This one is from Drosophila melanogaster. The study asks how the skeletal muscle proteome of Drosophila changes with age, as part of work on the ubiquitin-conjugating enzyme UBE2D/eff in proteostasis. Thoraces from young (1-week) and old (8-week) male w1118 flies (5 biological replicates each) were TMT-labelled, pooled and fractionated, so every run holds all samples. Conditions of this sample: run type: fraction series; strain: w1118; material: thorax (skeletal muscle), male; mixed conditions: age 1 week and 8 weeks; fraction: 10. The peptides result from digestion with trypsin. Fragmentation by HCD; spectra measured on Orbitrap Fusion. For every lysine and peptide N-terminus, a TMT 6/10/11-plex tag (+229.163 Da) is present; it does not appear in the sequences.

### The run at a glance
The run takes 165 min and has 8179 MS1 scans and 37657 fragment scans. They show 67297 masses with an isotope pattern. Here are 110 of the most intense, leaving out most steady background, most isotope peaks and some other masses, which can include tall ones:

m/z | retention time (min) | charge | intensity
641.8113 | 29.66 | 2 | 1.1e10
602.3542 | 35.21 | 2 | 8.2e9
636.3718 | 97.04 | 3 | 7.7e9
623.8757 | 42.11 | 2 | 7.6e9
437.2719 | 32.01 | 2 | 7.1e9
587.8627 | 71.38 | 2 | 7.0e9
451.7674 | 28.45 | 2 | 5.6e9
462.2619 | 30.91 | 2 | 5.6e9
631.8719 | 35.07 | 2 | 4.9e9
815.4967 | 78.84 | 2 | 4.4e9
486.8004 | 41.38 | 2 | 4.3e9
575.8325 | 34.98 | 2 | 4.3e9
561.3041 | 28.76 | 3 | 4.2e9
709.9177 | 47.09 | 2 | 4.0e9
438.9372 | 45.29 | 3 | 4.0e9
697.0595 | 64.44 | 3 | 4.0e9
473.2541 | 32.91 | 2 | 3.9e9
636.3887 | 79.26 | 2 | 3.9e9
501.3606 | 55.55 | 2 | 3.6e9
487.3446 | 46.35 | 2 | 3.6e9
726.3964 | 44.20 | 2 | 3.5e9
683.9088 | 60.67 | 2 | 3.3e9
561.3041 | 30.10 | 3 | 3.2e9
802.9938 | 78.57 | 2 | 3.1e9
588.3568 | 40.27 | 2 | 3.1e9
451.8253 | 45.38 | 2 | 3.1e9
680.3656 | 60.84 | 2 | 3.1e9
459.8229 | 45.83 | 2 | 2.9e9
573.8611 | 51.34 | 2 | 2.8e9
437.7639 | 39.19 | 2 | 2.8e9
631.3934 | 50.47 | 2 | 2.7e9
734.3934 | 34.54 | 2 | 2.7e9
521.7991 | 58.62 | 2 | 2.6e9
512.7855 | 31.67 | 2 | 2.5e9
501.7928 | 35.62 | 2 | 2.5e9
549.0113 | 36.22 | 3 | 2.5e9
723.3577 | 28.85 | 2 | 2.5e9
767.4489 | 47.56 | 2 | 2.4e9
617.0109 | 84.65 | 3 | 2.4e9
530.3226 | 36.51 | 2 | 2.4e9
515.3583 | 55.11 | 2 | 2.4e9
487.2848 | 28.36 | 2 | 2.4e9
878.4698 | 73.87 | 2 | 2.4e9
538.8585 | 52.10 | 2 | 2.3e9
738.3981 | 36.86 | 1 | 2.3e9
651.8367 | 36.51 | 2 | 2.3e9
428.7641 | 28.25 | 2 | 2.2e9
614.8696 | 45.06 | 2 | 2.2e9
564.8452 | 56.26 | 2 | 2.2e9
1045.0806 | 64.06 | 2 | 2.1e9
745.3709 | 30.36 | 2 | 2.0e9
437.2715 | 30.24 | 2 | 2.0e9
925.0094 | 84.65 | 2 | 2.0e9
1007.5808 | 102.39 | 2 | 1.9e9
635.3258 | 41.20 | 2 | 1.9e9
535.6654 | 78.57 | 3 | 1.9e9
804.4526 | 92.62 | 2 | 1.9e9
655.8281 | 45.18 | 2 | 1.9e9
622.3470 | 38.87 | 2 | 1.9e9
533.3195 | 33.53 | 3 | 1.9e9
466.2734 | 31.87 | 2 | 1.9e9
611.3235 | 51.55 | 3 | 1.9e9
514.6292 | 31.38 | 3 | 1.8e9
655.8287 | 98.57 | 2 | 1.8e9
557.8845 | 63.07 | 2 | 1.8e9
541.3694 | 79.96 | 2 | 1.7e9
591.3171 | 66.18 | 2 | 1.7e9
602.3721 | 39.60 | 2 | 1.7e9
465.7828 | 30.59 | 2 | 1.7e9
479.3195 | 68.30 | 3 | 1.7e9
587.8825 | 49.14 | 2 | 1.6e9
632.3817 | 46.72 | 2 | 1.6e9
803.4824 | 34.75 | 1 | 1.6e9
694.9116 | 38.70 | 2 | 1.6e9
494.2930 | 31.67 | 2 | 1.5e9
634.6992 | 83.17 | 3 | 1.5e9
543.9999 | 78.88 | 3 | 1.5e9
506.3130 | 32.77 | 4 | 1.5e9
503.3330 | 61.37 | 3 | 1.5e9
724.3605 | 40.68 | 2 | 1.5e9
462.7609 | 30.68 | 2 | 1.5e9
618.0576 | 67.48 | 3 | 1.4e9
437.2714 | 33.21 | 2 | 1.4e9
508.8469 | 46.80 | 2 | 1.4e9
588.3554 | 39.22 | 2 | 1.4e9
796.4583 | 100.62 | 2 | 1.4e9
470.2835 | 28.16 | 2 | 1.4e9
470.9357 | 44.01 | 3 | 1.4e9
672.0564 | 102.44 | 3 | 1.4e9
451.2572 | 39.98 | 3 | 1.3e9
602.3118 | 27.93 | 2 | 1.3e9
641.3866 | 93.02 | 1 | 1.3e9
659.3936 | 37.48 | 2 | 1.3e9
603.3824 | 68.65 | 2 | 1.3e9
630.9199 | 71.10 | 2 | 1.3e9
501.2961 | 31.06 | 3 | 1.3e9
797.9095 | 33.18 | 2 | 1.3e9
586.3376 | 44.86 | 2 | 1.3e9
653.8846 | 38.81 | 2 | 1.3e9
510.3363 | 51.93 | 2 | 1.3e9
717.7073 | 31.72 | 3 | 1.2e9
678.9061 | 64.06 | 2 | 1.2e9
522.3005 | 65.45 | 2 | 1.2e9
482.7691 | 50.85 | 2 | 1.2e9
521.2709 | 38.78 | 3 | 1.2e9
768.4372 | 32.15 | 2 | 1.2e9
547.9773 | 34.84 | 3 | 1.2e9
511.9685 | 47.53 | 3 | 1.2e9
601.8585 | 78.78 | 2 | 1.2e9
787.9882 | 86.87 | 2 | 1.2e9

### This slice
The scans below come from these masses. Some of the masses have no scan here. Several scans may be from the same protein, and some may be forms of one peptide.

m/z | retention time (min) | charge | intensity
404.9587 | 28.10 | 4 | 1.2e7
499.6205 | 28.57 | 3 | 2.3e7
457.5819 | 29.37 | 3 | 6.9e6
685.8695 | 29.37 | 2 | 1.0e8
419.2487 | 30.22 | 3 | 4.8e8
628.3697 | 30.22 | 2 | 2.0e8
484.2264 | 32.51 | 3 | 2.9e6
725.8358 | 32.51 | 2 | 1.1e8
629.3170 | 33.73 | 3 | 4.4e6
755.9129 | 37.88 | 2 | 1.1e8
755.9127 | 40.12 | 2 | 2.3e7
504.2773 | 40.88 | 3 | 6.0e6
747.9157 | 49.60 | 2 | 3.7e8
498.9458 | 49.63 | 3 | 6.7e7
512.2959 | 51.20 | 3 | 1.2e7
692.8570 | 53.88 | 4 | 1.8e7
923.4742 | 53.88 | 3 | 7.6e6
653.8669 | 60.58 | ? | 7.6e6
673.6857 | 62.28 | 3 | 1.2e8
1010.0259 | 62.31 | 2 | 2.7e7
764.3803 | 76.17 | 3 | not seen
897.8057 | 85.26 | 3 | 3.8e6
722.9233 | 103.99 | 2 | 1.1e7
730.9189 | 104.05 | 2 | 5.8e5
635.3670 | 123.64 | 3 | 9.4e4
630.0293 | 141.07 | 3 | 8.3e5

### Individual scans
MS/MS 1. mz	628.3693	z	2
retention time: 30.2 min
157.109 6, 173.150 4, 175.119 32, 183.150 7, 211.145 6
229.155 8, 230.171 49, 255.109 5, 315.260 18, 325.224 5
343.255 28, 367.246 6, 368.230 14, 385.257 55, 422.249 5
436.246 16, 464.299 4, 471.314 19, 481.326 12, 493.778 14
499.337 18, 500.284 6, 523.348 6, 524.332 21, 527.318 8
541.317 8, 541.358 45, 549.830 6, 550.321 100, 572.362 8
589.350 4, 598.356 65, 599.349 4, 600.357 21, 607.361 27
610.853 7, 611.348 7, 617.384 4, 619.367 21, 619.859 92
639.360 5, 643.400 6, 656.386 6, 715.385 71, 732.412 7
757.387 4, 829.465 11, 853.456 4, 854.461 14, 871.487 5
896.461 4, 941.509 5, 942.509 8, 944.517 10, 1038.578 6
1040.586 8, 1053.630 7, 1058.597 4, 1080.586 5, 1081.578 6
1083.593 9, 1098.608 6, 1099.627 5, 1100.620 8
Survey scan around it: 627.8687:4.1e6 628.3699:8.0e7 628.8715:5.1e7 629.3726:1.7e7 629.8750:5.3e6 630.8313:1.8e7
Assignments:
y1 +R: 175.119
y3 +PL: 385.257
y4 +R: 541.358
y5 +D: 656.386
b1 +L: 343.255
b2 +Q: 471.314
b3 +E: 600.357
b4 +D: 715.385
b5 +R: 871.487
b5++: 436.246
b7++ +PL: 541.317
y1-H2O: 157.109
y3-H2O: 367.246
y3-NH3: 368.230
y4-H2O: 523.348
y4-NH3: 524.332
y5-NH3: 639.360
y7-NH3: 896.461
b5-NH3: 854.461
a1: 315.260
a3: 572.362
parent-H2O++: 619.367
parent-NH3++: 619.859
int PL-CO: 183.150
int PL: 211.145
cleaved tag: 230.171
Best match: LQEDRPLR
Assignment confidence: 99%
Source protein: Protein Obscurin (Obsc, A8DYP0)

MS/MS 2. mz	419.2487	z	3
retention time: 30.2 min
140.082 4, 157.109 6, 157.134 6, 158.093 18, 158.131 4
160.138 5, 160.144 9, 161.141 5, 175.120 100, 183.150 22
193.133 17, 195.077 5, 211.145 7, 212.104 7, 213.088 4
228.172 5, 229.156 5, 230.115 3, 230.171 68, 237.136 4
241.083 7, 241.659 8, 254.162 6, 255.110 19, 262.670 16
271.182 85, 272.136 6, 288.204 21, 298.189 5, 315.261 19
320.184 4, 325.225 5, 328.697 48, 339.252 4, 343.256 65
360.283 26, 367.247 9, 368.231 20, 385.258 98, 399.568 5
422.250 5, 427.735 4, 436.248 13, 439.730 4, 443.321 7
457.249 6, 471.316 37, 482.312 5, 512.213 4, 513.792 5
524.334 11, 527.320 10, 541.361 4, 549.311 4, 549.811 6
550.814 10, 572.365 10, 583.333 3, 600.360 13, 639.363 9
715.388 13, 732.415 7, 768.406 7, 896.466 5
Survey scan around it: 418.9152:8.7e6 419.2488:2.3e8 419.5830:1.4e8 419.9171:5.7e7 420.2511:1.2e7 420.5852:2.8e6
Same neutral mass as scan 1, in a different charge state and at about the same time. Shared peaks include that scan's b1, b2, b3, b4, b5++, y1, y3 and y4.
Assignments:
y1 +R: 175.120
y2 +L: 288.204
y3 +P: 385.258
y3++: 193.133
y4 +R: 541.361
y4++: 271.182
y5++ +D: 328.697
y7++ +QE: 457.249
b1 +L: 343.256
b2 +Q: 471.316
b3 +E: 600.360
b4 +D: 715.388
b5++ +R: 436.248
y1-H2O: 157.109
y1-NH3: 158.093
y3-H2O: 367.247
y3-NH3: 368.231
y4-NH3: 524.334
y4-NH3++: 262.670
y5-NH3: 639.363
y5-NH3++: 320.184
y6-NH3: 768.406
y7-NH3: 896.466
b3-NH3: 583.333
b5-NH3++: 427.735
a1: 315.261
a2: 443.321
a3: 572.365
int PL-CO: 183.150
int PL: 211.145
int RP: 254.162
int DR: 272.136
cleaved tag: 230.171
Best match: LQEDRPLR
Assignment confidence: 99%
Source protein: Protein Obscurin (Obsc, A8DYP0)

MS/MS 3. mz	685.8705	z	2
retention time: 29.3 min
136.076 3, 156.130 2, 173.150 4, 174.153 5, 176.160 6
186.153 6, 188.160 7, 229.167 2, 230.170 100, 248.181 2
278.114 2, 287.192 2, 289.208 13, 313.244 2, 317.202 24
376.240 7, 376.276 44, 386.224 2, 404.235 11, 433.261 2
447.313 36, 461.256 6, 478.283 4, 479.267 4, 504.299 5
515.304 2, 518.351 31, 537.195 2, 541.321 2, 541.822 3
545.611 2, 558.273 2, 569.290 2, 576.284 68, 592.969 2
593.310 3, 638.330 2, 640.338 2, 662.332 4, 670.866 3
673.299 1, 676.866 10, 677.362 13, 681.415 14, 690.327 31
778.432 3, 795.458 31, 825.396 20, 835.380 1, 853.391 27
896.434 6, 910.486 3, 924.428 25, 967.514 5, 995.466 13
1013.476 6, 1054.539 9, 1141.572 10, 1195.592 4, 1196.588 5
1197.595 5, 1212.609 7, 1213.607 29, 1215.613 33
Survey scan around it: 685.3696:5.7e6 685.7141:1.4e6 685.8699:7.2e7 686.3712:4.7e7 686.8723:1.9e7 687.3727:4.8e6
Assignments:
y1 +K: 376.276
y2 +A: 447.313
y3 +A: 518.351
y4 +Y: 681.415
y5 +N: 795.458
y6 +D: 910.486
y7 +G: 967.514
y8 +S: 1054.539
b1 +S: 317.202
b2 +S: 404.235
b3 +G: 461.256
b4 +D: 576.284
b5 +N: 690.327
b6 +Y: 853.391
b7 +A: 924.428
b8 +A: 995.466
y5-NH3: 778.432
b2-H2O: 386.224
b4-H2O: 558.273
b5-NH3: 673.299
b6-H2O: 835.380
a1: 289.208
a2: 376.240
a3: 433.261
a5: 662.332
a6: 825.396
a7: 896.434
parent-H2O++: 676.866
parent-NH3++: 677.362
int NY: 278.114
imm. Y: 136.076
cleaved tag: 230.170
Best match: SSGDNYAAK
Assignment confidence: 99%
Source protein: Protein Obscurin (Obsc, A8DYP0)

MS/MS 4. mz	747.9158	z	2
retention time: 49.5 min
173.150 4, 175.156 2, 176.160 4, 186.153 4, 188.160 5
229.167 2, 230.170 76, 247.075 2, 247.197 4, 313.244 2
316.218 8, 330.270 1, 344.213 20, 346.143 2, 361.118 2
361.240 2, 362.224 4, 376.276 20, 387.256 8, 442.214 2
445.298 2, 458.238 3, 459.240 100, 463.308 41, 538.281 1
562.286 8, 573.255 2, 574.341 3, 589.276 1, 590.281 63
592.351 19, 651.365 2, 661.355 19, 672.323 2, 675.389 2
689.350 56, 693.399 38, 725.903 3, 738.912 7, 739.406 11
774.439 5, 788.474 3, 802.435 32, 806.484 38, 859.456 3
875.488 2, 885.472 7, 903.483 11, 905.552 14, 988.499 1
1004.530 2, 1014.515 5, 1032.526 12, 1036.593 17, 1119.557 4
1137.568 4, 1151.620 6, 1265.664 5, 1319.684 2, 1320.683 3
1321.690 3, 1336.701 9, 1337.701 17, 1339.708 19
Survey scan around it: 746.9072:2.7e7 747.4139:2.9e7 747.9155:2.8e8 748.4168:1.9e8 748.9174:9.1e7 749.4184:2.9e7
Assignments:
y1 +K: 376.276
y2 +S: 463.308
y3 +E: 592.351
y4 +T: 693.399
y5 +L: 806.484
y6 +V: 905.552
y7 +M: 1036.593
y8 +D: 1151.620
b1 +N: 344.213
b2 +D: 459.240
b3 +M: 590.281
b4 +V: 689.350
b5 +L: 802.435
b6 +T: 903.483
b7 +E: 1032.526
b8 +S: 1119.557
y2-H2O: 445.298
y3-H2O: 574.341
y4-H2O: 675.389
y5-H2O: 788.474
b2-NH3: 442.214
b3-NH3: 573.255
b4-NH3: 672.323
b6-H2O: 885.472
b7-H2O: 1014.515
a1: 316.218
a3: 562.286
a4: 661.355
a5: 774.439
a6: 875.488
a7: 1004.530
parent-H2O++: 738.912
parent-NH3++: 739.406
int DM: 247.075
int DMV: 346.143
cleaved tag: 230.170
Best match: NDMVLTESK
Assignment confidence: 99%
Source protein: Protein Obscurin (Obsc, A8DYP0)

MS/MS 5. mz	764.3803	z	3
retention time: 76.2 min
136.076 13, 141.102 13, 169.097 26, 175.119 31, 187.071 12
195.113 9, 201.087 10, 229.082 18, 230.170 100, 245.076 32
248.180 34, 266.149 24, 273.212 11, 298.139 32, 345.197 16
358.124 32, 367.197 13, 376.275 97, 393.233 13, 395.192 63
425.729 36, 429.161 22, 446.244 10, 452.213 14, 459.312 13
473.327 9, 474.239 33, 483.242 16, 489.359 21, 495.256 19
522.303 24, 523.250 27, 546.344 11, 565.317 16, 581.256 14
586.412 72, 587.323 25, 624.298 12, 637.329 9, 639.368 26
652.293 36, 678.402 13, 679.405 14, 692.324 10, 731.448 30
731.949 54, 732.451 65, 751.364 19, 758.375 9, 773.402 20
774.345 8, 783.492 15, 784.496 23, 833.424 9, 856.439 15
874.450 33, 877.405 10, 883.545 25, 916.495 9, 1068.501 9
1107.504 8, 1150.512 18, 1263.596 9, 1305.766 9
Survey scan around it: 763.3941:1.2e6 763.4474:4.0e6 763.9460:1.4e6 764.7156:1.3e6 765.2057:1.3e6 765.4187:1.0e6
Assignments:
y1 +R: 175.119
y4 +FIS: 522.303
y5 +D: 637.329
y7++ +GR: 425.729
y8++ +D: 483.242
b1 +D: 345.197
b2 +E: 474.239
b3 +I: 587.323
b4 +W: 773.402
b5 +T: 874.450
y7-NH3: 833.424
y10-NH3: 1150.512
y11-NH3: 1263.596
b5-H2O: 856.439
a2: 446.244
parent-H2O+++: 758.375
cleaved tag: 230.170
Best match: DEIWTHISDDGRDFISR
Assignment confidence: 99%
Source protein: Protein Obscurin (Obsc, A8DYP0)

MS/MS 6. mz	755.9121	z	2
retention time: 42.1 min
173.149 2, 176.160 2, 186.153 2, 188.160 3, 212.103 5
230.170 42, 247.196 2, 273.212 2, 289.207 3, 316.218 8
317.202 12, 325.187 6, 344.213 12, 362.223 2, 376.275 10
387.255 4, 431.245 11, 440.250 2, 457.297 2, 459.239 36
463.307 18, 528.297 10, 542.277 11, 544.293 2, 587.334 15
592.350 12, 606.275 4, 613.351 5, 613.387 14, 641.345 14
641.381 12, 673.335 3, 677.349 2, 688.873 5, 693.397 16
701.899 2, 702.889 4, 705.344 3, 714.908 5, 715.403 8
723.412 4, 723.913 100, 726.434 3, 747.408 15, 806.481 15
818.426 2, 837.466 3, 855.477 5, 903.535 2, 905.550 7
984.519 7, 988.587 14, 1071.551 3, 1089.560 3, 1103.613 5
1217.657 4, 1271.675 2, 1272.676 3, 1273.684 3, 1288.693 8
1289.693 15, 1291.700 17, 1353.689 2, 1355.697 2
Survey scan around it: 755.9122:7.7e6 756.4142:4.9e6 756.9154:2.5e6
Against scan 4, this peptide measures about 15.99 Da heavier. The peaks in common include scan 4's b1, b2, y1, y2, y3, y4, y5 and y6. Shifted by that mass: scan 4's b3 to 606.275, b4 to 705.344, b5 to 818.426.
Assignments:
y1 +K: 376.275
y2 +S: 463.307
y3 +E: 592.350
y4 +T: 693.397
y5 +L: 806.481
y6 +V: 905.550
b1 +N: 344.213
b2 +D: 459.239
b3 +M[+15.9949]: 606.275
b4 +V: 705.344
b5 +L: 818.426
y7-CH4SO: 988.587
y8-CH4SO: 1103.613
b3-CH4SO: 542.277
b4-CH4SO: 641.345
b6-CH4SO: 855.477
b7-CH4SO: 984.519
b8-CH4SO: 1071.551
a1: 316.218
a2: 431.245
a4: 677.349
parent-CH4SO++: 723.913
cleaved tag: 230.170
Best match: NDM[+15.9949]VLTESK
Assignment confidence: 99%
Source protein: Protein Obscurin (Obsc, A8DYP0)

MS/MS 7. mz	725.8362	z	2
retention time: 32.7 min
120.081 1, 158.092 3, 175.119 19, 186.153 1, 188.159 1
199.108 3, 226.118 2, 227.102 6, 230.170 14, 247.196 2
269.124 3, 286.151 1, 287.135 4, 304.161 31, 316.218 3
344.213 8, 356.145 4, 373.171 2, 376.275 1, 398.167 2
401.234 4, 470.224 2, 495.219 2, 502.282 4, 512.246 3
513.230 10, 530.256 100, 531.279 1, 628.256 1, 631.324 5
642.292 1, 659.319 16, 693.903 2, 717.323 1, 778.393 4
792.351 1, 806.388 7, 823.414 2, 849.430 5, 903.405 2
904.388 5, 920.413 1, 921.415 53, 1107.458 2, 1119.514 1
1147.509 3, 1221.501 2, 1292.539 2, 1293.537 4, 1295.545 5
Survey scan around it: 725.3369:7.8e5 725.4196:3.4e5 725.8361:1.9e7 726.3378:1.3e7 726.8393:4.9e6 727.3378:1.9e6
Assignments:
y1 +R: 175.119
y2 +E: 304.161
y4 +PE: 530.256
y6 +FD: 792.351
y9 +GEE: 1107.458
b1 +N: 344.213
b2 +G: 401.234
b4 +EE: 659.319
b5 +F: 806.388
b6 +D: 921.415
b8 +PE: 1147.509
y1-NH3: 158.092
y2-H2O: 286.151
y2-NH3: 287.135
y4-H2O: 512.246
y4-NH3: 513.230
y5-NH3: 628.256
b4-NH3: 642.292
b6-H2O: 903.405
b6-NH3: 904.388
a1: 316.218
a3: 502.282
a4: 631.324
a5: 778.393
a8: 1119.514
parent-NH3++: 717.323
int PE-CO: 199.108
int PE: 227.102
int PEE: 356.145
imm. F: 120.081
cleaved tag: 230.170
Best match: NGEEFDPEER
Assignment confidence: 99%
Source protein: Protein Obscurin (Obsc, A8DYP0)

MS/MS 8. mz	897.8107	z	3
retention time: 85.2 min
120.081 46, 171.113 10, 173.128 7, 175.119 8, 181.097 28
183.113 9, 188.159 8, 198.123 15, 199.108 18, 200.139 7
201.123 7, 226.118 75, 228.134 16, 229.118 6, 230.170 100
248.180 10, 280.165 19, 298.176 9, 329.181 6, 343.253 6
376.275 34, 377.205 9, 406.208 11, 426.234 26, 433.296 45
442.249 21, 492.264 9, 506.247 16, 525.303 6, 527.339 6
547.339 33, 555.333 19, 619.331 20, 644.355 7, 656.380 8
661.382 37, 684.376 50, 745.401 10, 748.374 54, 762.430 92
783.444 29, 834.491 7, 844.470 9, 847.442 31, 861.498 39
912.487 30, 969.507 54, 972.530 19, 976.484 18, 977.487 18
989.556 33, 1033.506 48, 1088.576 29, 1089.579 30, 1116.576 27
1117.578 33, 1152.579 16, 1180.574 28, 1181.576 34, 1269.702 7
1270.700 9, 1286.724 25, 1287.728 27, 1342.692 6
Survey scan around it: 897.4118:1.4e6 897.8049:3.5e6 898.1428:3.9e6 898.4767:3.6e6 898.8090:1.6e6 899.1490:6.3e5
Assignments:
y1 +K: 376.275
y2 +G: 433.296
y3 +N: 547.339
y4 +N: 661.382
y5 +T: 762.430
y6 +V: 861.498
y7 +Q: 989.556
y10 +PTV: 1286.724
y16++: 972.530
b1 +M[+15.9949]: 377.205
b2 +E: 506.247
b3 +I: 619.331
b4 +E: 748.374
b5 +V: 847.442
b6 +E: 976.484
b7 +G: 1033.506
b8 +F: 1180.574
y4-NH3: 644.355
y5-NH3: 745.401
y6-NH3: 844.470
y10-NH3: 1269.702
b2-CH4SO: 442.249
b3-CH4SO: 555.333
b4-CH4SO: 684.376
b5-CH4SO: 783.444
b6-CH4SO: 912.487
b7-CH4SO: 969.507
b8-CH4SO: 1116.576
a8: 1152.579
int PT-CO: 171.113
int TV-CO: 173.128
int PT-H2O: 181.097
int TV-H2O: 183.113
int PQ-CO: 198.123
int PT: 199.108
int VQ-CO: 200.139
int TV: 201.123
int PQ: 226.118
int VQ: 228.134
int EV: 229.118
int PTV-H2O: 280.165
int PTV: 298.176
int TVQ: 329.181
int QPTV: 426.234
int PTVQV: 525.303
imm. F: 120.081
cleaved tag: 230.170
b6 isotope: 977.487
b8-CH4SO isotope: 1117.578
b8 isotope: 1181.576
y10-NH3 isotope: 1270.700
y10 isotope: 1287.728
Best match: M[+15.9949]EIEVEGFPQPTVQVTNNGK
Assignment confidence: 99%
Source protein: Protein Obscurin (Obsc, A8DYP0)

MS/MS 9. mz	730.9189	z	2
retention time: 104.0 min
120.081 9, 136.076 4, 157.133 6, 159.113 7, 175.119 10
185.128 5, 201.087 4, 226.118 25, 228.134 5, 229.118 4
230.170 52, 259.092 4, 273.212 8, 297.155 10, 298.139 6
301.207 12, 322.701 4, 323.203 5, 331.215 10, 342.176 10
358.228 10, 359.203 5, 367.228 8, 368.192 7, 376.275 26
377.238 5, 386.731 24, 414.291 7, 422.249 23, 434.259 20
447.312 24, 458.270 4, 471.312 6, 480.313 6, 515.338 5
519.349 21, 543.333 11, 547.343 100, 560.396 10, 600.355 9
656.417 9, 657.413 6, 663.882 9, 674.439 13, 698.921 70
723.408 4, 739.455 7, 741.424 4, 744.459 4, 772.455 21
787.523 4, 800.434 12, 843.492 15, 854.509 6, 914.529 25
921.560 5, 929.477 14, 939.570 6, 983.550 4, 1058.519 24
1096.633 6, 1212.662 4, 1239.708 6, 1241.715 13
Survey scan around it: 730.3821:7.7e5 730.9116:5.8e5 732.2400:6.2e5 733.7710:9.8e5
Assignments:
y1 +R: 175.119
y3 +PS: 359.203
y4 +V: 458.270
b1 +A: 301.207
b2 +L: 414.291
b3 +E: 543.333
b4 +L: 656.417
y3-NH3: 342.176
y7-CH4SO: 741.424
y8-CH4SO: 854.509
y9-CH4SO: 983.550
y10-CH4SO: 1096.633
b5-CH4SO: 739.455
b7-CH4SO: 939.570
a1: 273.212
a3: 515.338
parent-CH4SO++: 698.921
cleaved tag: 230.170
Best match: ALELM[+15.9949]LSVPSR
Assignment confidence: 90%
Source protein: Protein Obscurin (Obsc, A8DYP0)

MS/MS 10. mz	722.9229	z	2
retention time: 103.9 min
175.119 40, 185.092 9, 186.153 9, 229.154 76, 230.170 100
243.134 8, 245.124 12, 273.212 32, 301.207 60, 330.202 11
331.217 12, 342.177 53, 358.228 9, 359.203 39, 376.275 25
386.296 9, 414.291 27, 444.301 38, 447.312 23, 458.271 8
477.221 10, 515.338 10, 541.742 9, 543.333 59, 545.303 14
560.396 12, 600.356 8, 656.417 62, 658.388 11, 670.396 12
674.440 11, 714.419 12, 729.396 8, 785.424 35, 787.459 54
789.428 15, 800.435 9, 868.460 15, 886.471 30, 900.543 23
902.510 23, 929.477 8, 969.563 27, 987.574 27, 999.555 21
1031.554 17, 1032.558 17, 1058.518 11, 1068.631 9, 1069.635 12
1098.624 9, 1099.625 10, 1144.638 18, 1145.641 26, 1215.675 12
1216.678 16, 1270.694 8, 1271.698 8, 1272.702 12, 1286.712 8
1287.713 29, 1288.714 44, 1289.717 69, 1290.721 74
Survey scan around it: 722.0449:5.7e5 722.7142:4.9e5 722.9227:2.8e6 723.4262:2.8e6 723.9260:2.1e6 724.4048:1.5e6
Compared with scan 9, the neutral mass is about 15.99 Da lighter. The peaks in common include scan 9's b1, b2, b3, b4, y1, y3 and y4.
Assignments:
y1 +R: 175.119
y3 +PS: 359.203
y4 +V: 458.271
y5 +S: 545.303
y6 +L: 658.388
y7 +M: 789.428
y8 +L: 902.510
y9 +E: 1031.554
y10 +L: 1144.638
b1 +A: 301.207
b2 +L: 414.291
b3 +E: 543.333
b4 +L: 656.417
b5 +M: 787.459
b6 +L: 900.543
b7 +S: 987.574
y2-NH3: 245.124
y3-NH3: 342.177
b7-H2O: 969.563
b8-H2O: 1068.631
a1: 273.212
a2: 386.296
a3: 515.338
int PS: 185.092
int LE: 243.134
cleaved tag: 230.170
y9 isotope: 1032.558
b8-H2O isotope: 1069.635
Best match: ALELMLSVPSR
Assignment confidence: 99%
Source protein: Protein Obscurin (Obsc, A8DYP0)

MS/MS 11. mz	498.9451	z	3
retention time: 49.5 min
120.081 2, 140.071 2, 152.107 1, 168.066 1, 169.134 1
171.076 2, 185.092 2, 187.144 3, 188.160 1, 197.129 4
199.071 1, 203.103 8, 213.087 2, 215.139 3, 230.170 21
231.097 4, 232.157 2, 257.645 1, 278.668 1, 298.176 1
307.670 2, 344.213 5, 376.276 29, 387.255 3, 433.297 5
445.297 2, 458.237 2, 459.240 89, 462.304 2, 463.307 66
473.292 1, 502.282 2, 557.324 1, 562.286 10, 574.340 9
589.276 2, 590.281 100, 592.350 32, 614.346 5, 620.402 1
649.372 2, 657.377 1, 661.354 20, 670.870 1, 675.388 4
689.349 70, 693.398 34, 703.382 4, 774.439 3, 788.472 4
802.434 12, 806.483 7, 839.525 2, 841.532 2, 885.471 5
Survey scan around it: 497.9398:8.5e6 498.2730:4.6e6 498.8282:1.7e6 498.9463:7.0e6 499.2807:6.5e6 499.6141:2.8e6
Same neutral mass as scan 4, in a different charge state and at about the same time. Shared peaks include that scan's b3, b4, b5, y1, y2, y3, y4 and y5.
Assignments:
y1 +K: 376.276
y2 +S: 463.307
y2++: 232.157
y3 +E: 592.350
y4 +T: 693.398
y5 +L: 806.483
b1 +N: 344.213
b2 +D: 459.240
b3 +M: 590.281
b4 +V: 689.349
b5 +L: 802.434
y2-H2O: 445.297
y3-H2O: 574.340
y4-H2O: 675.388
y5-H2O: 788.472
b6-H2O: 885.471
a3: 562.286
a4: 661.354
a5: 774.439
int LT-CO: 187.144
int LT-H2O: 197.129
int TE-CO: 203.103
int TE-H2O: 213.087
int LT: 215.139
int TE: 231.097
cleaved tag: 230.170
Best match: NDMVLTESK
Assignment confidence: 99%
Source protein: Protein Obscurin (Obsc, A8DYP0)

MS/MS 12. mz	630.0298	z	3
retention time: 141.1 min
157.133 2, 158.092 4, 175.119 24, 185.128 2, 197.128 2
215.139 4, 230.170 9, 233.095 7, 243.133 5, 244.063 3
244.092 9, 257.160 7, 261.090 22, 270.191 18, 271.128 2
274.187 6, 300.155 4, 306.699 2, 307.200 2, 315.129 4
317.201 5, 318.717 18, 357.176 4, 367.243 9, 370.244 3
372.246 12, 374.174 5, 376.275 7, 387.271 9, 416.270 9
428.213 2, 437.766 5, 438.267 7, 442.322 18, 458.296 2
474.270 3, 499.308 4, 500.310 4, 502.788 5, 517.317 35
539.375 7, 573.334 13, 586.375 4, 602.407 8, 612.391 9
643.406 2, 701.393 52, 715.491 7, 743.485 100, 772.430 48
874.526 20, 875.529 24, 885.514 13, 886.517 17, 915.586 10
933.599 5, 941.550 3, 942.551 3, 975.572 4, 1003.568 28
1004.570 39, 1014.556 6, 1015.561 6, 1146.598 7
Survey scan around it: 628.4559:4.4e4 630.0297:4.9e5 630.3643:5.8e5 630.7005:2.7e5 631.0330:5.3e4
Assignments:
y1 +R: 175.119
y2 +V: 274.187
y3 +L: 387.271
y5 +GE: 573.334
y7 +AG: 701.393
y8 +A: 772.430
y9 +L: 885.514
y10 +E: 1014.556
b1 +S: 317.201
b2 +V: 416.270
b3 +T: 517.317
b5 +LI: 743.485
b6 +M: 874.526
b7 +E: 1003.568
y1-NH3: 158.092
y2-NH3: 257.160
y3-NH3: 370.244
b3-H2O: 499.308
b4-H2O: 612.391
a5: 715.491
a7: 975.572
int LA-CO: 157.133
int LA: 185.128
int TL-H2O: 197.128
int TL: 215.139
int ME-CO: 233.095
int EL: 243.133
int GGE: 244.092
int ME: 261.090
int GEL: 300.155
int AGGE: 315.129
int GGEL: 357.176
int IME: 374.174
cleaved tag: 230.170
y10 isotope: 1015.561
Best match: SVTLIMELAAGGELVR
Assignment confidence: 99%
Source protein: Protein Obscurin (Obsc, A8DYP0)

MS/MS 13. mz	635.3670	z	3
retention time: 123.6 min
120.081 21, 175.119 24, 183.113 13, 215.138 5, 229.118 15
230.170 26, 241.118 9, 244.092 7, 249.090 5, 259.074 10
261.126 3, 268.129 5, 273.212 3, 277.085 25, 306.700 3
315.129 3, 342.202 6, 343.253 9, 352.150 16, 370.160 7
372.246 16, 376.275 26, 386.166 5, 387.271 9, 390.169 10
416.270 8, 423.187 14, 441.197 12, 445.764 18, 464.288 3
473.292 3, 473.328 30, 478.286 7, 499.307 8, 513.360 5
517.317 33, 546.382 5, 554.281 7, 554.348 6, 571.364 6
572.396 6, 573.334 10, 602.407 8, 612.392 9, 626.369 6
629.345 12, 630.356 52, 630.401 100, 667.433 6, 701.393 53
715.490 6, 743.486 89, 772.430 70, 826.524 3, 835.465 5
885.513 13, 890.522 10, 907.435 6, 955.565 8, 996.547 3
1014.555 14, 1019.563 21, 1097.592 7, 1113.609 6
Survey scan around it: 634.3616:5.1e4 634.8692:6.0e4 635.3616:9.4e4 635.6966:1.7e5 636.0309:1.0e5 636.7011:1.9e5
Compared with scan 12, the neutral mass is about 16.01 Da heavier. Recurring here: that scan's b5, y1, y3, y5, y7, y8, y9 and y10. Moved by the same mass: scan 12's b6 to 890.522, b7 to 1019.563.
Assignments:
y1 +R: 175.119
y3 +LV: 387.271
y5 +GE: 573.334
y6 +G: 630.356
y7 +A: 701.393
y8 +A: 772.430
y9 +L: 885.513
y10 +E: 1014.555
b2 +SV: 416.270
b3 +T: 517.317
b4 +L: 630.401
b5 +I: 743.486
b6 +M[+15.9949]: 890.522
b7 +E: 1019.563
y10-H2O: 996.547
y11-CH4SO: 1097.592
b3-H2O: 499.307
b4-H2O: 612.392
b6-CH4SO: 826.524
b7-CH4SO: 955.565
a4: 602.407
a5: 715.490
int TL: 215.138
int GGE: 244.092
int M[+15.9949]E-CO: 249.090
int M[+15.9949]E-H2O: 259.074
int IM[+15.9949]: 261.126
int M[+15.9949]E: 277.085
int AGGE: 315.129
int ELV: 342.202
int IM[+15.9949]E: 390.169
cleaved tag: 230.170
Best match: SVTLIM[+15.9949]ELAAGGELVR
Assignment confidence: 90%
Source protein: Protein Obscurin (Obsc, A8DYP0)

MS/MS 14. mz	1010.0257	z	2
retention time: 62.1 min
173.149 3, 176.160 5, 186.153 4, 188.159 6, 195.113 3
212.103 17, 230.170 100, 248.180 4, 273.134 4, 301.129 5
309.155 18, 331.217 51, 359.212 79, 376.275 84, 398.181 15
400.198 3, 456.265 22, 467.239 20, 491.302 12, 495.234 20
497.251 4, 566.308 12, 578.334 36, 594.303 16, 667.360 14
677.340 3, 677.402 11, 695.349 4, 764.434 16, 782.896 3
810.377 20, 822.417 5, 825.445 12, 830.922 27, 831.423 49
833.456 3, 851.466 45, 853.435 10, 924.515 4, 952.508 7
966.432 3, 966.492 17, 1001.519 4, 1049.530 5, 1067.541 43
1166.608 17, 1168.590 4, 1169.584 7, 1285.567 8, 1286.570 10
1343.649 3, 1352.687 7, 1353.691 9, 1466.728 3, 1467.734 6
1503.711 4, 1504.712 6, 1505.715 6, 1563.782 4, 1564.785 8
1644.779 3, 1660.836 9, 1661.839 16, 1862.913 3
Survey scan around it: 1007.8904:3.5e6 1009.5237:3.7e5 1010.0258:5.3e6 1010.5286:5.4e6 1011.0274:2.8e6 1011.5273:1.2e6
Assignments:
y1 +K: 376.275
y2 +D: 491.302
y3 +S: 578.334
y4 +V: 677.402
y5 +S: 764.434
y6 +S: 851.466
y7 +D: 966.492
y8 +T: 1067.541
y9 +V: 1166.608
y10 +W: 1352.687
y11 +N: 1466.728
y12 +P: 1563.782
y13 +P: 1660.836
y13++: 830.922
b1 +E: 359.212
b2 +P: 456.265
b4 +PN: 667.360
b5 +W: 853.435
b6 +V: 952.508
b8 +TD: 1168.590
y6-H2O: 833.456
y8-H2O: 1049.530
a1: 331.217
a5: 825.445
a6: 924.515
parent-NH3++: 1001.519
int PP: 195.113
int PN: 212.103
int NW-CO: 273.134
int NW: 301.129
int PPN: 309.155
int PNW: 398.181
int NWV: 400.198
int PPNW: 495.234
int PNWV: 497.251
int PPNWV: 594.303
int PPNWVT: 695.349
cleaved tag: 230.170
y13++ isotope: 831.423
y10 isotope: 1353.691
y11 isotope: 1467.734
y12 isotope: 1564.785
y13 isotope: 1661.839
Best match: EPPNWVTDSSVSDK
Assignment confidence: 99%
Source protein: Protein Obscurin (Obsc, A8DYP0)

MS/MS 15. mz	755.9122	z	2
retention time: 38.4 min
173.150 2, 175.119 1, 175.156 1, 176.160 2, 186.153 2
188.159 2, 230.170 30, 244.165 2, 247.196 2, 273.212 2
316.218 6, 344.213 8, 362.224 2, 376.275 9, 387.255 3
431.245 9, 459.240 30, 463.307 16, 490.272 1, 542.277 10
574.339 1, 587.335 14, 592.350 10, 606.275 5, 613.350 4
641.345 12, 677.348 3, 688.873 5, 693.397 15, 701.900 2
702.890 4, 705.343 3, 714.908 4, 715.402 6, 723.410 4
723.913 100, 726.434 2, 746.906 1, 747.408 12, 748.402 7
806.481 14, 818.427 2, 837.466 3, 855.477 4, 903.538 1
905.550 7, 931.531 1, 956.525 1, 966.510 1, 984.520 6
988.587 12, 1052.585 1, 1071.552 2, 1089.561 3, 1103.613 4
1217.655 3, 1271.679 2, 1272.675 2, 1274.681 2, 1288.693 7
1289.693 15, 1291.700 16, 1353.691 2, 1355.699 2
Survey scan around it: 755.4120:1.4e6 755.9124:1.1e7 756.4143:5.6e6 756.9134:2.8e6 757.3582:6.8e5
Same precursor as scan 6, but 4 min earlier. Recurring here: that scan's b4, b5, y1, y2, y3, y4, y5 and y6.
Assignments:
y1 +K: 376.275
y2 +S: 463.307
y3 +E: 592.350
y4 +T: 693.397
y5 +L: 806.481
y6 +V: 905.550
y7 +M[+15.9949]: 1052.585
b1 +N: 344.213
b2 +D: 459.240
b3 +M[+15.9949]: 606.275
b4 +V: 705.343
b5 +L: 818.427
y3-H2O: 574.339
y7-CH4SO: 988.587
y8-CH4SO: 1103.613
b3-CH4SO: 542.277
b4-CH4SO: 641.345
b6-CH4SO: 855.477
b7-CH4SO: 984.520
b8-CH4SO: 1071.552
a1: 316.218
a2: 431.245
a4: 677.348
parent-CH4SO++: 723.913
parent-H2O++: 746.906
cleaved tag: 230.170
Best match: NDM[+15.9949]VLTESK
Assignment confidence: 99%
Source protein: Protein Obscurin (Obsc, A8DYP0)

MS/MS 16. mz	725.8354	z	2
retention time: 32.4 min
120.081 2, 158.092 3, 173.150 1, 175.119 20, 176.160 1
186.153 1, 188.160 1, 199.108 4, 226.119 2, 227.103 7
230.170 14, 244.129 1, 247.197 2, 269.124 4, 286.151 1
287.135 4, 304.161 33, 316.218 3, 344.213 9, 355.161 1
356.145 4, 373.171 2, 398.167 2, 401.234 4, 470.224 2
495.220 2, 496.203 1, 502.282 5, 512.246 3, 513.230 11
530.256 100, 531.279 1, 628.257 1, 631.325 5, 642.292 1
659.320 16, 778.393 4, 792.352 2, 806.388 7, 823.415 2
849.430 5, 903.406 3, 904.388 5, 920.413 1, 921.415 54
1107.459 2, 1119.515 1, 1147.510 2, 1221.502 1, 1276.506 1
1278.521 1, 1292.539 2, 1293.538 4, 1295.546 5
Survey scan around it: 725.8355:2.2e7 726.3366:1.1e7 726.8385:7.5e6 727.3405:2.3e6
Same precursor as scan 7 and at about the same time. The peaks in common include scan 7's b5, b6, b8, y1, y2, y4, y6 and y9.
Assignments:
y1 +R: 175.119
y2 +E: 304.161
y4 +PE: 530.256
y6 +FD: 792.352
y9 +GEE: 1107.459
b1 +N: 344.213
b2 +G: 401.234
b4 +EE: 659.320
b5 +F: 806.388
b6 +D: 921.415
b8 +PE: 1147.510
y1-NH3: 158.092
y2-H2O: 286.151
y2-NH3: 287.135
y4-H2O: 512.246
y4-NH3: 513.230
y5-NH3: 628.257
b4-NH3: 642.292
b6-H2O: 903.406
b6-NH3: 904.388
a1: 316.218
a3: 502.282
a4: 631.325
a5: 778.393
a8: 1119.515
int PE-CO: 199.108
int PE: 227.103
int PEE: 356.145
imm. F: 120.081
cleaved tag: 230.170
Best match: NGEEFDPEER
Assignment confidence: 99%
Source protein: Protein Obscurin (Obsc, A8DYP0)

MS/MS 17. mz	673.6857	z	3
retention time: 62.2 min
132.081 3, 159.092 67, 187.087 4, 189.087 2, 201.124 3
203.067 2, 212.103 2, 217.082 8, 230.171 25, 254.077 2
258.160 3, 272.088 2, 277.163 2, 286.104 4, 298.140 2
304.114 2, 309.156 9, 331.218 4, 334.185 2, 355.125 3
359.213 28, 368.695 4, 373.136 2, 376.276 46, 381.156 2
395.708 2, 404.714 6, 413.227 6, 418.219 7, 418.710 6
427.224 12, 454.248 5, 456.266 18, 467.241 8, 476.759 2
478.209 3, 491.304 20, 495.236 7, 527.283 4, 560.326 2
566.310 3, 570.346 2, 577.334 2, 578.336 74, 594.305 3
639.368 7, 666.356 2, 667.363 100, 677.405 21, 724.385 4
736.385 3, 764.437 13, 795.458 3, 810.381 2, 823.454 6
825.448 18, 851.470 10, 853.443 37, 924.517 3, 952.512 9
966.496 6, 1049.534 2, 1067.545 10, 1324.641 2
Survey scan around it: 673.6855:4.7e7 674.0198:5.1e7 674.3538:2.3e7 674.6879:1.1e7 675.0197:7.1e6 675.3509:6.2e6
Same neutral mass as scan 14, at another charge and at about the same time. Recurring here: scan 14's y1, y2, y3, y4, y5, y6, y7 and y8.
Assignments:
y1 +K: 376.276
y2 +D: 491.304
y3 +S: 578.336
y4 +V: 677.405
y5 +S: 764.437
y6 +S: 851.470
y7 +D: 966.496
y8 +T: 1067.545
b1 +E: 359.213
b2 +P: 456.266
b4 +PN: 667.363
b5 +W: 853.443
b6 +V: 952.512
y3-H2O: 560.326
y8-H2O: 1049.534
b10-H2O: 1324.641
a1: 331.218
a4: 639.368
a5: 825.448
a6: 924.517
int TD-CO: 189.087
int VT: 201.124
int DS: 203.067
int PN: 212.103
int TD: 217.082
int TDS-H2O: 286.104
int TDS: 304.114
int PPN: 309.156
int PPNW: 495.236
int PPNWV: 594.305
imm. W: 159.092
cleaved tag: 230.171
Best match: EPPNWVTDSSVSDK
Assignment confidence: 99%
Source protein: Protein Obscurin (Obsc, A8DYP0)

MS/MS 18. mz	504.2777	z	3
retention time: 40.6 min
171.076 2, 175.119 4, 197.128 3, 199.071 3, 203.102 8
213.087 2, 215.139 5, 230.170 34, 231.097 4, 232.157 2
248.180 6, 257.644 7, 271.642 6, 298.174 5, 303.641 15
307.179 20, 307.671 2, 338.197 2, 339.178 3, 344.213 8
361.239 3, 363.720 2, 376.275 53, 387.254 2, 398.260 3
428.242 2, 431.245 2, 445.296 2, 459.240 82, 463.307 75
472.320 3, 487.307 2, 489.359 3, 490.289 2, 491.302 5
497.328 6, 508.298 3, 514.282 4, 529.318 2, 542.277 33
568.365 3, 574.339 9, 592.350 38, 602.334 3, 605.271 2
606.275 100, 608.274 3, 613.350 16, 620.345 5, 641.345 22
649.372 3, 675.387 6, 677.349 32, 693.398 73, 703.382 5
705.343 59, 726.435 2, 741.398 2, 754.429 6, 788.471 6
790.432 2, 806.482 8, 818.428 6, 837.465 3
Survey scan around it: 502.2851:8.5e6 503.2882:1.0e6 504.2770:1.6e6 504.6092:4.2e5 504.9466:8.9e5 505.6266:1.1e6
Same neutral mass as scan 15, at another charge, but 2 min later. The peaks in common include that scan's b3, b4, b5, y1, y2, y3, y4 and y5.
Assignments:
y1 +K: 376.275
y2 +S: 463.307
y2++: 232.157
y3 +E: 592.350
y4 +T: 693.398
y5 +L: 806.482
b1 +N: 344.213
b2 +D: 459.240
b3 +M[+15.9949]: 606.275
b4 +V: 705.343
b5 +L: 818.428
y2-H2O: 445.296
y3-H2O: 574.339
y4-H2O: 675.387
y4-H2O++: 338.197
y5-H2O: 788.471
b3-CH4SO: 542.277
b4-CH4SO: 641.345
b5-CH4SO: 754.429
a2: 431.245
a4: 677.349
a5: 790.432
int LT-H2O: 197.128
int TE-CO: 203.102
int TE-H2O: 213.087
int LT: 215.139
int TE: 231.097
cleaved tag: 230.170
Best match: NDM[+15.9949]VLTESK
Assignment confidence: 99%
Source protein: Protein Obscurin (Obsc, A8DYP0)

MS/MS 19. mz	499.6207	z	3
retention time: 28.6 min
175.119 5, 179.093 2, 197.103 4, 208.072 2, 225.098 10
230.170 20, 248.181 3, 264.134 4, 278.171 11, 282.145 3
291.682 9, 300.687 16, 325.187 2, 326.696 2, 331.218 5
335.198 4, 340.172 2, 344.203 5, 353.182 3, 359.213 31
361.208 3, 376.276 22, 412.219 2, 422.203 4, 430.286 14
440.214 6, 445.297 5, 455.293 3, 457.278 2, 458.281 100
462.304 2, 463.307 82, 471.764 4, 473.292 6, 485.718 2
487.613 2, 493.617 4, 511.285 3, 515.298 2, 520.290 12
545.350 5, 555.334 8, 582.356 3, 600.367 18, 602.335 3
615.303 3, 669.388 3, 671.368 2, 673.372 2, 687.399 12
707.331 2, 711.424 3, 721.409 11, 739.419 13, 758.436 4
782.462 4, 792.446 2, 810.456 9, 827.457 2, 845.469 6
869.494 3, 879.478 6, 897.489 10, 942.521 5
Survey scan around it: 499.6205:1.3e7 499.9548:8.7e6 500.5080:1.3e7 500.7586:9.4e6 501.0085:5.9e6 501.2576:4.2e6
Assignments:
y1 +K: 376.276
y2 +S: 463.307
y3 +H: 600.367
y3++: 300.687
y4 +S: 687.399
y4++: 344.203
y5 +A: 758.436
y6 +S: 845.469
y7 +P: 942.521
y7++: 471.764
y8++ +P: 520.290
b1 +E: 359.213
b2 +V: 458.281
b3 +P: 555.334
b5 +PS: 739.419
b6 +A: 810.456
b7 +S: 897.489
y2-H2O: 445.297
y3-H2O: 582.356
y3-H2O++: 291.682
y4-H2O: 669.388
y4-H2O++: 335.198
y6-H2O: 827.457
y8-H2O++: 511.285
b5-H2O: 721.409
b6-H2O: 792.446
b7-H2O: 879.478
a1: 331.218
a2: 430.286
a5: 711.424
a6: 782.462
a7: 869.494
parent-H2O+++: 493.617
int SH-CO: 197.103
int SH: 225.098
int PPS-H2O: 264.134
int PPS: 282.145
int PPSA: 353.182
int PPSAS: 440.214
cleaved tag: 230.170
Best match: EVPPSASHSK
Assignment confidence: 99%
Source protein: Protein Obscurin (Obsc, A8DYP0)

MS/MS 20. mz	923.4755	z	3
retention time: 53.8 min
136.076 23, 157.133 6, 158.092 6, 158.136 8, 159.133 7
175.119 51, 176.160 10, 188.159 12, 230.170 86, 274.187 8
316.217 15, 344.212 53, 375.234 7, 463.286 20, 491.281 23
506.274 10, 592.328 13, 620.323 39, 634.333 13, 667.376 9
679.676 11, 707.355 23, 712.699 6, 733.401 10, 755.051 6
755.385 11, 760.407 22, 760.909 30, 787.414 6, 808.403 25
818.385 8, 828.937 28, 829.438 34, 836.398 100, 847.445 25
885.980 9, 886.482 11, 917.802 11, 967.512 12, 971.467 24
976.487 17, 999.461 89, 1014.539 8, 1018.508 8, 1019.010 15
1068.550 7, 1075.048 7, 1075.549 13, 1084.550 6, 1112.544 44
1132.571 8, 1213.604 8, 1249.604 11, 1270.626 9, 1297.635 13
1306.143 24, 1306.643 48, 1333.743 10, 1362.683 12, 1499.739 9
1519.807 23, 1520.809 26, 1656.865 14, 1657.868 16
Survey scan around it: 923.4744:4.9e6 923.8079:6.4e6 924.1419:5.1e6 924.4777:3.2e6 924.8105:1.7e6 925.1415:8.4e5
Assignments:
y1 +R: 175.119
y2 +V: 274.187
y3 +T: 375.234
y4 +M: 506.274
y5 +Q: 634.333
y6 +V: 733.401
y7 +N: 847.445
y8 +E: 976.487
y9 +K: 1333.743
y9++: 667.376
y11 +GE: 1519.807
y11++: 760.407
y12 +H: 1656.865
y12++: 828.937
y16++: 1075.048
b1 +N: 344.212
b2 +F: 491.281
b3 +E: 620.323
b4 +S: 707.355
b5 +E: 836.398
b6 +Y: 999.461
b7 +I: 1112.544
b8 +H: 1249.604
b13++: 1018.508
y1-NH3: 158.092
y7-H2O: 829.438
b5-H2O: 818.385
a1: 316.217
a2: 463.286
a3: 592.328
a5: 808.403
a6: 971.467
a7: 1084.550
parent-NH3+++: 917.802
imm. Y: 136.076
cleaved tag: 230.170
y11++ isotope: 760.909
b13++ isotope: 1019.010
y16++ isotope: 1075.549
y11 isotope: 1520.809
y12 isotope: 1657.868
Best match: NFESEYIHGEKENVQMTVR
Assignment confidence: 99%
Source protein: Protein Obscurin (Obsc, A8DYP0)

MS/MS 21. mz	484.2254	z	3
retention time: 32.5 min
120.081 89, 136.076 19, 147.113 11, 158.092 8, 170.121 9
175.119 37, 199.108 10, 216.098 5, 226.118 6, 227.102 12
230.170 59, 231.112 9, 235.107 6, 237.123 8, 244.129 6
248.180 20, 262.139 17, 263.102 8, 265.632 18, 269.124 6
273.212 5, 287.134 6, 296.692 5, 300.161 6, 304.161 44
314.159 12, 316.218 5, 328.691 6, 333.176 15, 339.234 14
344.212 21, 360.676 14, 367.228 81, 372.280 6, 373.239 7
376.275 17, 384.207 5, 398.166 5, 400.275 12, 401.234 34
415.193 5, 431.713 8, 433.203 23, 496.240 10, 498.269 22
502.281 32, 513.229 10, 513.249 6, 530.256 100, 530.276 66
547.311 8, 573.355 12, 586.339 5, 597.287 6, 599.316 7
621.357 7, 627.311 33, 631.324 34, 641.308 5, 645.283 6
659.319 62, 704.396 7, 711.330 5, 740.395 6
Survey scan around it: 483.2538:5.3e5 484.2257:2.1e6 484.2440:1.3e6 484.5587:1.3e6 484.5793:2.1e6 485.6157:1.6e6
Same neutral mass as scan 16, in a different charge state and at about the same time. Shared peaks include scan 16's b1, b2, b4, y1, y2 and y4.
Assignments:
y1 +R: 175.119
y2 +E: 304.161
y3 +E: 433.203
y4 +P: 530.256
y4++: 265.632
y5 +D: 645.283
b1 +N: 344.212
b2 +G: 401.234
b3 +E: 530.276
b4 +E: 659.319
y1-NH3: 158.092
y2-NH3: 287.134
y3-H2O: 415.193
y4-NH3: 513.229
b2-NH3: 384.207
b3-NH3: 513.249
b4-H2O: 641.308
a1: 316.218
a2: 373.239
a3: 502.281
a4: 631.324
int PE-CO: 199.108
int PE: 227.102
int FD-CO: 235.107
int FD: 263.102
imm. F: 120.081
cleaved tag: 230.170
Best match: NGEEFDPEER
Assignment confidence: 99%
Source protein: Protein Obscurin (Obsc, A8DYP0)

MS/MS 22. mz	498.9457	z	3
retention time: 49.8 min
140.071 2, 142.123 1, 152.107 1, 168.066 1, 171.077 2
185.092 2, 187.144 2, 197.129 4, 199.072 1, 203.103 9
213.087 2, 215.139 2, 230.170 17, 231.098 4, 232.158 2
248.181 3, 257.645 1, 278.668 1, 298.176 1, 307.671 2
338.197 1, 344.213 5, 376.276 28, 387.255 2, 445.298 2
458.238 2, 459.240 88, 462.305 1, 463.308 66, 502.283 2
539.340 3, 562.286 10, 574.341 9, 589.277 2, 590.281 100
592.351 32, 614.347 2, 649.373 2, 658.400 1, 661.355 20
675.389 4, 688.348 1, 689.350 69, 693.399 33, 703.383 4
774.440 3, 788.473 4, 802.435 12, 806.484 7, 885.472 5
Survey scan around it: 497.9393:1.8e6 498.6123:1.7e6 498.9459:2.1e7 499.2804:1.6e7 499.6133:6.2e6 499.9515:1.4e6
Same neutral mass as scan 4, at another charge and at about the same time. The peaks in common include that scan's b3, b4, b5, y1, y2, y3, y4 and y5.
Assignments:
y1 +K: 376.276
y2 +S: 463.308
y2++: 232.158
y3 +E: 592.351
y4 +T: 693.399
y5 +L: 806.484
b1 +N: 344.213
b2 +D: 459.240
b3 +M: 590.281
b4 +V: 689.350
b5 +L: 802.435
y2-H2O: 445.298
y3-H2O: 574.341
y4-H2O: 675.389
y4-H2O++: 338.197
y5-H2O: 788.473
b6-H2O: 885.472
a3: 562.286
a4: 661.355
a5: 774.440
int LT-CO: 187.144
int LT-H2O: 197.129
int TE-CO: 203.103
int TE-H2O: 213.087
int LT: 215.139
int TE: 231.098
cleaved tag: 230.170
Best match: NDMVLTESK
Assignment confidence: 99%
Source protein: Protein Obscurin (Obsc, A8DYP0)

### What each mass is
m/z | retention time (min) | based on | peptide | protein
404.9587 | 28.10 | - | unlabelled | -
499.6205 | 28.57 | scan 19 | EVPPSASHSK | Obsc
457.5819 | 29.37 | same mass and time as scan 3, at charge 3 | SSGDNYAAK | Obsc
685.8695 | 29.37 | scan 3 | SSGDNYAAK | Obsc
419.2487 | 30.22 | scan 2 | LQEDRPLR | Obsc
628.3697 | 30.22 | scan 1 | LQEDRPLR | Obsc
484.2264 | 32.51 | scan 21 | NGEEFDPEER | Obsc
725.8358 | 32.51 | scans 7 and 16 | NGEEFDPEER | Obsc
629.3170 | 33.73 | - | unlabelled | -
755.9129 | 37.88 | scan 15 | NDM[+15.9949]VLTESK | Obsc
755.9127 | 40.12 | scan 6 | NDM[+15.9949]VLTESK | Obsc
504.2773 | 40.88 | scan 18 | NDM[+15.9949]VLTESK | Obsc
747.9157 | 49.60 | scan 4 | NDMVLTESK | Obsc
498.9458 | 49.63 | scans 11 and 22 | NDMVLTESK | Obsc
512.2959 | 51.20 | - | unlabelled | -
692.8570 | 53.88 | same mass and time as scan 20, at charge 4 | NFESEYIHGEKENVQMTVR | Obsc
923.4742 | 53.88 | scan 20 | NFESEYIHGEKENVQMTVR | Obsc
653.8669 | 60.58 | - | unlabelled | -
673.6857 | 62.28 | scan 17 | EPPNWVTDSSVSDK | Obsc
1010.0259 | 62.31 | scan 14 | EPPNWVTDSSVSDK | Obsc
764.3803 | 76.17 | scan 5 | DEIWTHISDDGRDFISR | Obsc
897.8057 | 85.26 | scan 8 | M[+15.9949]EIEVEGFPQPTVQVTNNGK | Obsc
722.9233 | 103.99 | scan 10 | ALELMLSVPSR | Obsc
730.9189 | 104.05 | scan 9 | ALELM[+15.9949]LSVPSR | Obsc
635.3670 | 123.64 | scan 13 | SVTLIM[+15.9949]ELAAGGELVR | Obsc
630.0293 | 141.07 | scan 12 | SVTLIMELAAGGELVR | Obsc

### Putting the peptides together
- Scans 1, 2, 3, 4, 5, 6, 7, 8, 9, 10, 11, 12, 13, 14, 15, 16, 17, 18, 19, 20, 21 and 22: 11 peptides of Protein Obscurin (Obsc, A8DYP0). These scans cover residues 250-260, 583-592, 1005-1012, 1244-1253, 1425-1444, 1509-1527, 3207-3215, 3254-3269, 3403-3419, 3690-3698 and 3883-3896 of its 4218 residues.